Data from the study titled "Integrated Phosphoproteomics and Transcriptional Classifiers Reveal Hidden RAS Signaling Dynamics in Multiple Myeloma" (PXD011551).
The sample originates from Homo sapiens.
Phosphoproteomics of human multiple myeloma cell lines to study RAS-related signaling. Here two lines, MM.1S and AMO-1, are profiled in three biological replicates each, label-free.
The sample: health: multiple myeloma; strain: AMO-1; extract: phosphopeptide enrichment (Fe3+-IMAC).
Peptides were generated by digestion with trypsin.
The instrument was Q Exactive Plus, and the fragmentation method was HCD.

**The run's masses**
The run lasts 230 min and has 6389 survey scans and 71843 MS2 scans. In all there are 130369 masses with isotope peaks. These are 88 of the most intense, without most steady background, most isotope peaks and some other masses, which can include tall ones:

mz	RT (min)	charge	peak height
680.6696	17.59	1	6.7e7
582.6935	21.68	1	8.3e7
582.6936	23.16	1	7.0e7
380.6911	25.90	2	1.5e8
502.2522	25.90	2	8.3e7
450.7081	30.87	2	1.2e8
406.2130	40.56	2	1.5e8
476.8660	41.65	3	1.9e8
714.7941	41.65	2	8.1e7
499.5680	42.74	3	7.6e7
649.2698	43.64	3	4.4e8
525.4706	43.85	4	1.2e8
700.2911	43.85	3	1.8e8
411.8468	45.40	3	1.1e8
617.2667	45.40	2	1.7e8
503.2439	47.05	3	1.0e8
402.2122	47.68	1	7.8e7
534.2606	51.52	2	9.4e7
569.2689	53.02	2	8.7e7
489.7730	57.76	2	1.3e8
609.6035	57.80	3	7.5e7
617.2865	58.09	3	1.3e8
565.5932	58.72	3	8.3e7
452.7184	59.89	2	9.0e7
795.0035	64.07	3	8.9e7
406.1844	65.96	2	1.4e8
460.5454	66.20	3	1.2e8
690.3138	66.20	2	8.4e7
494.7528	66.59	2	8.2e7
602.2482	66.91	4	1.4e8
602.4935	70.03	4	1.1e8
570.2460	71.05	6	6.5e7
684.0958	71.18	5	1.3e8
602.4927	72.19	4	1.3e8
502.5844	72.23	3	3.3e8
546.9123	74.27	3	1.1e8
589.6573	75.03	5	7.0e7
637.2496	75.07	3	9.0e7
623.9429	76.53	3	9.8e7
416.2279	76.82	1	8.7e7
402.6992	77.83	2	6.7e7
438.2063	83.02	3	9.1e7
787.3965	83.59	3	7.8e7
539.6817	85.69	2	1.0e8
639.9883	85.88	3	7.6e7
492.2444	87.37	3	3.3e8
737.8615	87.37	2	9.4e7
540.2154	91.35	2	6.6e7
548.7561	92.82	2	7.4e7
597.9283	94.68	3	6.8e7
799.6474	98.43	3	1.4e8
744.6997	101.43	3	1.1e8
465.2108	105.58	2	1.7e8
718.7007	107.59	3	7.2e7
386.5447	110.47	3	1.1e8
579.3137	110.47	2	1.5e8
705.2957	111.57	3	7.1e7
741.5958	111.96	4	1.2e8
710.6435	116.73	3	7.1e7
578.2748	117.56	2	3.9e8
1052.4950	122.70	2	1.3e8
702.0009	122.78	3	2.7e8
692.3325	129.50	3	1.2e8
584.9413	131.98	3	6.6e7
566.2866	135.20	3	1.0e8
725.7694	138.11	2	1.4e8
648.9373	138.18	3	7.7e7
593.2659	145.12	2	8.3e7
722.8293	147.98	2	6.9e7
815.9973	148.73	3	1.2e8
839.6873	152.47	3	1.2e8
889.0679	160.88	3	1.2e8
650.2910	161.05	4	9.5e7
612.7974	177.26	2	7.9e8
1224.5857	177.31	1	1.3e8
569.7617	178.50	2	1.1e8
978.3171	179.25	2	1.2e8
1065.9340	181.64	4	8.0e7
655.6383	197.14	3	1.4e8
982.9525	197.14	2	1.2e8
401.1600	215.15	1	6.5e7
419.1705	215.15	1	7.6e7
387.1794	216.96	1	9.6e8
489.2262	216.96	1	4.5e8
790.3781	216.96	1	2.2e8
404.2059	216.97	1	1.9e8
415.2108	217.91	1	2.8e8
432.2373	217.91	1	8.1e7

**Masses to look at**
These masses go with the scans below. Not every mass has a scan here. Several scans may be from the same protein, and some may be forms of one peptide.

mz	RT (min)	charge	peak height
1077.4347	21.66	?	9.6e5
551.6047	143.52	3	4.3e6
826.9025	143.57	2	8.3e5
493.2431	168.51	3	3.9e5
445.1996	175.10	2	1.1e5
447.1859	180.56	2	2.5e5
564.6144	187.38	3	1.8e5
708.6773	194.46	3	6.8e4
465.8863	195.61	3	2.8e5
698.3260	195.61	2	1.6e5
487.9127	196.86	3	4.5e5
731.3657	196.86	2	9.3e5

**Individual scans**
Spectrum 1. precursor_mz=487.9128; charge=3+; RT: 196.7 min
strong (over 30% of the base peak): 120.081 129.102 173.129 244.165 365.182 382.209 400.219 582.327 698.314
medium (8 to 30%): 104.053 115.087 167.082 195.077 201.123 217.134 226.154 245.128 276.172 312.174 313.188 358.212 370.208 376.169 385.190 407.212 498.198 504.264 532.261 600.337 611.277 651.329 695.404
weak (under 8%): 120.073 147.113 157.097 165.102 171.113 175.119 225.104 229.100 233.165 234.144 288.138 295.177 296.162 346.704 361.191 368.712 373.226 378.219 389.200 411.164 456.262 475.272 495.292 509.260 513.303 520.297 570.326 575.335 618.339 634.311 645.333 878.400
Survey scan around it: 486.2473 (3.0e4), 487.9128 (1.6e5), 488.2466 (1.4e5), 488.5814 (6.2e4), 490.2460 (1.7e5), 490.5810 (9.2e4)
Peptide call: FKMPFLSISS[+79.9663]PK (99%)
Peak annotations: y1 at 147.113 | y2 at 244.165 | y3 at 411.164 | y4 at 498.198 | y5 at 611.277 | y6 at 698.314 | b2 at 276.172 | b3 at 407.212 | b4 at 504.264 | b5 at 651.329 | y1-18 at 129.102 | y2-18 at 226.154 | y3-98 at 313.188 | y3-98^2 at 157.097 | y4-98 at 400.219 | y5-98 at 513.303 | y6-98 at 600.337 | b3-18 at 389.200 | b5-17 at 634.311 | internal LS-28 at 173.129 | internal LS at 201.123 | internal PF-28 at 217.134 | internal MP at 229.100 | internal PF at 245.128 | internal PFL at 358.212 | internal MPF at 376.169 | M immonium at 104.053 | F immonium at 120.081

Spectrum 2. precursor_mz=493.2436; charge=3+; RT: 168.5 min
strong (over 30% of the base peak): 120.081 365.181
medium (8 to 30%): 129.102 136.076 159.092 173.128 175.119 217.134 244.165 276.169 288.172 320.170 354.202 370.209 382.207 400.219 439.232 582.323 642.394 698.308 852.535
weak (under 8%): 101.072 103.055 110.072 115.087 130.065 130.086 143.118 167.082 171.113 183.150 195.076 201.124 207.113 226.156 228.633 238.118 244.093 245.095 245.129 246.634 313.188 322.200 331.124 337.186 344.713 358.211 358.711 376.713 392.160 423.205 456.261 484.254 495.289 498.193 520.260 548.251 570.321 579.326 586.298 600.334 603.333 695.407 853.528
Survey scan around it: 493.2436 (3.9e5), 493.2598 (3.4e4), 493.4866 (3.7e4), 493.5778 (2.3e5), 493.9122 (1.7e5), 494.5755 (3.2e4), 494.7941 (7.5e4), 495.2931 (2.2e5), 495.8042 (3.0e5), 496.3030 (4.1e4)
Relative to scan 1, this peptide measures about 15.99 Da heavier. The peaks in common include that scan's b2, y2, y4 and y6. Shifted by that mass: that scan's b3 to 423.205, b4 to 520.260.
Peptide call: FKM[+15.9949]PFLSISS[+79.9663]PK (95%); or FKM[+15.9949]PFLSIS[+79.9663]SPK (5%)
Peak annotations (best match): y2 at 244.165 | y4 at 498.193 | y6 at 698.308 | b2 at 276.169 | b3 at 423.205 | b4 at 520.260 | y1-18 at 129.102 | y1-17 at 130.086 | y2-18 at 226.156 | y3-98 at 313.188 | y4-98 at 400.219 | y6-98 at 600.334 | b4-64 at 456.261 | internal PFL at 358.211 | internal M[+15.9949]PF at 392.160 | F immonium at 120.081

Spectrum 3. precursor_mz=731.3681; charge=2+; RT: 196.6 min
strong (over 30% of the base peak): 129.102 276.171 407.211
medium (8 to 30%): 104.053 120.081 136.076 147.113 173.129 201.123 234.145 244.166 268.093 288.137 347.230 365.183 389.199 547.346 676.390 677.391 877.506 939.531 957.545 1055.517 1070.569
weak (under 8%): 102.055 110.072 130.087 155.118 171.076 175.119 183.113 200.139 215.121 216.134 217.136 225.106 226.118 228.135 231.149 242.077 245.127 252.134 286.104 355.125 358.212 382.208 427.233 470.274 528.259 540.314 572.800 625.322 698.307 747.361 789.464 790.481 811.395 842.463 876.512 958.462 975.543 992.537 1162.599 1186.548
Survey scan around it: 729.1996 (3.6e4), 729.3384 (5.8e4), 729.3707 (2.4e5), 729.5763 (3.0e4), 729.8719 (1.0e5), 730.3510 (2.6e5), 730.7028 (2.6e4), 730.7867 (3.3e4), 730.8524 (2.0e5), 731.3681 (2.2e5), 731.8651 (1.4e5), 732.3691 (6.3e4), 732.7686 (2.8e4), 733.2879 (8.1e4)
Peptide call: FKMPFLSISS[+79.9663]PK (40%); or FKMPFLSIS[+79.9663]SPK (30%); or FKMPFLS[+79.9663]ISSPK (25%)
Peak annotations (best match): y1 at 147.113 | y2 at 244.166 | y6 at 698.307 | y7 at 811.395 | y8 at 958.462 | y9 at 1055.517 | y9^2 at 528.259 | y10 at 1186.548 | b2 at 276.171 | b3 at 407.211 | y1-18 at 129.102 | y1-17 at 130.087 | y9-98 at 957.545 | b3-18 at 389.199 | internal PFL at 358.212 | M immonium at 104.053 | F immonium at 120.081

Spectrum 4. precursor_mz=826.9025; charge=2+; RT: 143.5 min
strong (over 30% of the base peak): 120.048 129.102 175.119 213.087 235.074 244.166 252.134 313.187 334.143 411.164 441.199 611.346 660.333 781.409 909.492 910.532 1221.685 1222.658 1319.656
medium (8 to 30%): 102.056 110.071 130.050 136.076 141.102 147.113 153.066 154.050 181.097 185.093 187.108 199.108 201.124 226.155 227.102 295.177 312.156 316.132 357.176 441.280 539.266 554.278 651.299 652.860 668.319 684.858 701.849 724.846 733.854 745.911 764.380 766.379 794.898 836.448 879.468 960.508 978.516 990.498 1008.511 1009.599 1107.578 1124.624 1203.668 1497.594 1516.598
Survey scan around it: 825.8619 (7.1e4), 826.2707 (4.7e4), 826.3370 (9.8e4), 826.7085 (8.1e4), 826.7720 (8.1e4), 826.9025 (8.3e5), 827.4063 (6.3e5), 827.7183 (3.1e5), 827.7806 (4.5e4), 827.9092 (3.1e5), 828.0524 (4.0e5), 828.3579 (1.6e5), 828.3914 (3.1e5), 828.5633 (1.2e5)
Peptide call: VSM[+15.9949]PDVELNLKS[+79.9663]PK (99%)
Peak annotations: y1 at 147.113 | y2 at 244.166 | y3 at 411.164 | y6 at 766.379 | y7 at 879.468 | y8 at 1008.511 | y9 at 1107.578 | y11 at 1319.656 | y11^2 at 660.333 | y12^2 at 733.854 | b2 at 187.108 | b3 at 334.143 | y1-18 at 129.102 | y2-18 at 226.155 | y3-98 at 313.187 | y4-98 at 441.280 | y8-98 at 910.532 | y8-18 at 990.498 | y9-98 at 1009.599 | y10-98 at 1124.624 | y11-98 at 1221.685 | y11-98^2 at 611.346 | y12-98^2 at 684.858 | y12-64^2 at 701.849 | y12-18^2 at 724.846 | b3-18 at 316.132 | parent-64^2 at 794.898 | internal PD-28 at 185.093 | internal PD at 213.087 | internal SM[+15.9949] at 235.074 | internal PDV at 312.156 | internal ELN at 357.176 | internal PDVE at 441.199 | internal PDVEL at 554.278 | E immonium at 102.056

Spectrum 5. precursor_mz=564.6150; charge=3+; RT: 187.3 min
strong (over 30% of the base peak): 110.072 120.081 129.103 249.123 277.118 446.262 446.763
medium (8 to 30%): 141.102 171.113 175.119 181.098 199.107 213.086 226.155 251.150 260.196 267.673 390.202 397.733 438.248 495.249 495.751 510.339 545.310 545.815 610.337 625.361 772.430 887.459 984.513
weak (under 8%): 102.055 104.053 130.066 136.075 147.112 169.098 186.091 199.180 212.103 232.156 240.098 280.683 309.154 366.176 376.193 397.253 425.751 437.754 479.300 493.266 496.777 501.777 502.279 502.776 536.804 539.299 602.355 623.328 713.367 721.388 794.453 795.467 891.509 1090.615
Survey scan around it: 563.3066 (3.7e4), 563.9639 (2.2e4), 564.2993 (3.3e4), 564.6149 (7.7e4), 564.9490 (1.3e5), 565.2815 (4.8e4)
Peptide call: APKIS[+79.9663]MPDFDLHLK (99%)
Peak annotations: y1 at 147.112 | y2 at 260.196 | y3 at 397.253 | y4 at 510.339 | y5 at 625.361 | y6 at 772.430 | y7 at 887.459 | y8 at 984.513 | b2 at 169.098 | y1-18 at 129.103 | b5-98 at 479.300 | b6-98 at 610.337 | a2 at 141.102 | internal DLH at 366.176 | M immonium at 104.053 | H immonium at 110.072 | F immonium at 120.081

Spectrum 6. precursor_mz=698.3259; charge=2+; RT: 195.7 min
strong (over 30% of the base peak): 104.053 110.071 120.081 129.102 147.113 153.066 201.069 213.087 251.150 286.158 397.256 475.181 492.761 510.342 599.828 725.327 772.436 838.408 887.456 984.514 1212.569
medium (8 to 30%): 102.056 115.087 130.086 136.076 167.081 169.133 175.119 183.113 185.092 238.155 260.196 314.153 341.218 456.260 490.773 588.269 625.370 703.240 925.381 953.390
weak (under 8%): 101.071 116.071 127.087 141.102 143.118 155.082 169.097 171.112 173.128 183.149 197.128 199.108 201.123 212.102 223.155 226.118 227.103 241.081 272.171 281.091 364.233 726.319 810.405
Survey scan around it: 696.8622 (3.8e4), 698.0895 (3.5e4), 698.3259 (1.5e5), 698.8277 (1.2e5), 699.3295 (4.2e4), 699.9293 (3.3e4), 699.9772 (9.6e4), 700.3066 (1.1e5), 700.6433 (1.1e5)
Compared with scan 5, this peptide measures about 296.19 Da lighter. Shared peaks include scan 5's y1, y2, y3, y4, y5, y6, y7 and y8.
Peptide call: IS[+79.9663]MPDFDLHLK (99%)
Peak annotations: y1 at 147.113 | y2 at 260.196 | y3 at 397.256 | y4 at 510.342 | y5 at 625.370 | y6 at 772.436 | y7 at 887.456 | y8 at 984.514 | y8^2 at 492.761 | b2 at 281.091 | y1-18 at 129.102 | y1-17 at 130.086 | b2-98 at 183.113 | b3-98 at 314.153 | internal LHL at 364.233 | internal PDFD at 475.181 | internal PDFDL at 588.269 | internal PDFDLH at 725.327 | M immonium at 104.053 | H immonium at 110.071 | F immonium at 120.081

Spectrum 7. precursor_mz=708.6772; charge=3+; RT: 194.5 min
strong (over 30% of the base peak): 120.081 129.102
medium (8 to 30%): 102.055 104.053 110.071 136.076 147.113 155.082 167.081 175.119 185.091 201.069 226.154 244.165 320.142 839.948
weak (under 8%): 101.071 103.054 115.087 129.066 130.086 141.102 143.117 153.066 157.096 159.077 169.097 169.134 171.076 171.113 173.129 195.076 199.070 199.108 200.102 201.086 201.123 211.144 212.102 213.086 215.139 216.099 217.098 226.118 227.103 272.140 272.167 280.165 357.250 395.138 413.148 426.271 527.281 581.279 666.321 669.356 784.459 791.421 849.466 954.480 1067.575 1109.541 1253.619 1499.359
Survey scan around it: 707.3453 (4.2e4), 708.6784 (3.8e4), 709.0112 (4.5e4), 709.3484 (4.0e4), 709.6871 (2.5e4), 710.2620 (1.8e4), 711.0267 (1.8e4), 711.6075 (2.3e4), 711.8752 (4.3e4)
Peptide call: FS[+79.9663]MPSLKGEGPEVDVNLPK (98%)
Peak annotations: y1 at 147.113 | y2 at 244.165 | y3 at 357.250 | y7 at 784.459 | y10 at 1067.575 | y12 at 1253.619 | y15^2 at 791.421 | y16^2 at 839.948 | y1-18 at 129.102 | y1-17 at 130.086 | y2-18 at 226.154 | b2-98 at 217.098 | internal GP at 155.082 | internal PS-28 at 157.096 | internal PS-18 at 167.081 | internal SL-28 at 173.129 | internal PS at 185.091 | internal PE-28 at 199.108 | internal SL at 201.123 | internal LP at 211.144 | internal PE at 227.103 | internal PSLK at 426.271 | E immonium at 102.055 | M immonium at 104.053 | F immonium at 120.081

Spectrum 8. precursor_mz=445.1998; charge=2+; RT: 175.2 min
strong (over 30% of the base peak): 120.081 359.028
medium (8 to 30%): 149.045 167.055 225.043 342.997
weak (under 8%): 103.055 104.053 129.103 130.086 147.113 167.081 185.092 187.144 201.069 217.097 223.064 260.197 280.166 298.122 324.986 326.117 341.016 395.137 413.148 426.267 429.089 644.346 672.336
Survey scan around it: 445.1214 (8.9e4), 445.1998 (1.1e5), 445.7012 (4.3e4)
Peptide call: FS[+79.9663]MPSLK (95%)
Peak annotations: y1 at 147.113 | y2 at 260.197 | y1-18 at 129.103 | y1-17 at 130.086 | y4-18 at 426.267 | y6-98 at 644.346 | b2-98 at 217.097 | M immonium at 104.053 | F immonium at 120.081

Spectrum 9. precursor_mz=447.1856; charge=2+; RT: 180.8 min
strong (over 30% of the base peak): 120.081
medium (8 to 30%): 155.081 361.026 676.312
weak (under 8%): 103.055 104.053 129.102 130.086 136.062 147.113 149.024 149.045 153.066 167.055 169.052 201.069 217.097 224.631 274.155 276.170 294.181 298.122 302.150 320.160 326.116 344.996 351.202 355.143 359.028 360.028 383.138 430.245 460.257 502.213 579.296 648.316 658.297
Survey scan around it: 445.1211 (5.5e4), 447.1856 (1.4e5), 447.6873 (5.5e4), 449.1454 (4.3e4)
Peptide call: FS[+79.9663]MPGFK (99%)
Peak annotations: y1 at 147.113 | y2 at 294.181 | y3 at 351.202 | y4^2 at 224.631 | y5 at 579.296 | y1-18 at 129.102 | y1-17 at 130.086 | y2-18 at 276.170 | y4-18 at 430.245 | y6-98 at 648.316 | b2-98 at 217.097 | b5-98 at 502.213 | internal PG at 155.081 | internal PGF at 302.150 | M immonium at 104.053 | F immonium at 120.081

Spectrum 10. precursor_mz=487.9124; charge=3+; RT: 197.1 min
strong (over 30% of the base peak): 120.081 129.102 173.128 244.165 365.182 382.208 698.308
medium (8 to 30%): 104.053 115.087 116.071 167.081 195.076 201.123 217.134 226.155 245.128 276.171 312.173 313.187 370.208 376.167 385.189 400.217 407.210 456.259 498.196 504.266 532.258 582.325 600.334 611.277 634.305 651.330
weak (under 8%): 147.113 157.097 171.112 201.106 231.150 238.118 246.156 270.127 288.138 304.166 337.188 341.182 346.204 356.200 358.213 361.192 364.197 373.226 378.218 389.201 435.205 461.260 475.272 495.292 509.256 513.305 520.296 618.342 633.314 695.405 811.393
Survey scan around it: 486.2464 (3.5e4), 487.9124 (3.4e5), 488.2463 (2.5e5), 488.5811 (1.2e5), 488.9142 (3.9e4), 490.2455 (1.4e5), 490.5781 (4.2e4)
The same precursor as scan 1 and at about the same time. Shared peaks include that scan's b3, b4, b5, y1, y2, y4, y5 and y6.
Peptide call: FKMPFLSISS[+79.9663]PK (98%)
Peak annotations: y1 at 147.113 | y2 at 244.165 | y4 at 498.196 | y5 at 611.277 | y6 at 698.308 | y7 at 811.393 | b2 at 276.171 | b3 at 407.210 | b4 at 504.266 | b5 at 651.330 | y1-18 at 129.102 | y2-18 at 226.155 | y3-98 at 313.187 | y3-98^2 at 157.097 | y4-98 at 400.217 | y5-98 at 513.305 | y6-98 at 600.334 | b3-18 at 389.201 | b5-18 at 633.314 | b5-17 at 634.305 | internal LS-28 at 173.128 | internal LS at 201.123 | internal PF-28 at 217.134 | internal PF at 245.128 | internal PFL at 358.213 | internal MPF at 376.167 | M immonium at 104.053 | F immonium at 120.081

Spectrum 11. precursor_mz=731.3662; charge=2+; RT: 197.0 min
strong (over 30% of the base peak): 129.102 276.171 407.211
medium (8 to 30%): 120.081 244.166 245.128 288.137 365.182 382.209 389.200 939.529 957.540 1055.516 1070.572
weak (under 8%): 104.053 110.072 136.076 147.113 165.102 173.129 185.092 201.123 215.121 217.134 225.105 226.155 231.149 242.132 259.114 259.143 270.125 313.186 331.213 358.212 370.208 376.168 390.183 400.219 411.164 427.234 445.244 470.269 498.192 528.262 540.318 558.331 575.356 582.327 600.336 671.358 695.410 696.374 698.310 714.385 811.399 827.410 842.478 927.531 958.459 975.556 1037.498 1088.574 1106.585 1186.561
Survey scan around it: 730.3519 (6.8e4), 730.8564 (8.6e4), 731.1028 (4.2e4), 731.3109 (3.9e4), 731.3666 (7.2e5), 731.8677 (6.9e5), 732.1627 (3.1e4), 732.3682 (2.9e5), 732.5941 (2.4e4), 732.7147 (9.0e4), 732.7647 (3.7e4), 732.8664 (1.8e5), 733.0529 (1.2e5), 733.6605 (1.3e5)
The same neutral mass as scan 1, in a different charge state and at about the same time. Recurring here: scan 1's b2, b3, y1, y2, y3, y4 and y6.
Peptide call: FKMPFLSISS[+79.9663]PK (95%)
Peak annotations: y1 at 147.113 | y2 at 244.166 | y3 at 411.164 | y4 at 498.192 | y6 at 698.310 | y7 at 811.399 | y8 at 958.459 | y9 at 1055.516 | y9^2 at 528.262 | y10 at 1186.561 | b2 at 276.171 | b3 at 407.211 | y1-18 at 129.102 | y2-18 at 226.155 | y3-98 at 313.186 | y4-98 at 400.219 | y6-98 at 600.336 | y9-98 at 957.540 | y9-18 at 1037.498 | y10-98 at 1088.574 | b2-17 at 259.143 | b3-18 at 389.200 | b3-17 at 390.183 | internal LS-28 at 173.129 | internal LS at 201.123 | internal PF-28 at 217.134 | internal PF at 245.128 | internal PFL at 358.212 | internal MPF at 376.168 | internal PFLS at 445.244 | internal PFLSI at 558.331 | M immonium at 104.053 | F immonium at 120.081

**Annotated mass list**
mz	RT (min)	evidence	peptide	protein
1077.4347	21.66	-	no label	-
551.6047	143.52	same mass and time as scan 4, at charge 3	VSM[+15.9949]PDVELNLKS[+79.9663]PK	AHNAK
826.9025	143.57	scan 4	VSM[+15.9949]PDVELNLKS[+79.9663]PK	AHNAK
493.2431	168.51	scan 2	FKM[+15.9949]PFLSISS[+79.9663]PK (site uncertain)	AHNAK
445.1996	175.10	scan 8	FS[+79.9663]MPSLK	AHNAK
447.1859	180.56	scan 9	FS[+79.9663]MPGFK	AHNAK
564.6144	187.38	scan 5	APKIS[+79.9663]MPDFDLHLK	AHNAK
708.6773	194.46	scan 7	FS[+79.9663]MPSLKGEGPEVDVNLPK	AHNAK
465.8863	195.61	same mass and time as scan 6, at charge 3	IS[+79.9663]MPDFDLHLK	AHNAK
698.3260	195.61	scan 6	IS[+79.9663]MPDFDLHLK	AHNAK
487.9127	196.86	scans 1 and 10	FKMPFLSISS[+79.9663]PK	AHNAK
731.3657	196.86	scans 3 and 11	FKMPFLSISS[+79.9663]PK	AHNAK

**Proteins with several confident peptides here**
- Scans 1, 2, 3, 4, 5, 6, 7, 8, 9, 10 and 11: 7 peptides of Neuroblast differentiation-associated protein AHNAK (AHNAK, Q09666). These scans cover residues 885-891, 1006-1012, 1134-1152, 2576-2589 and 3403-3428 of its 5890 residues.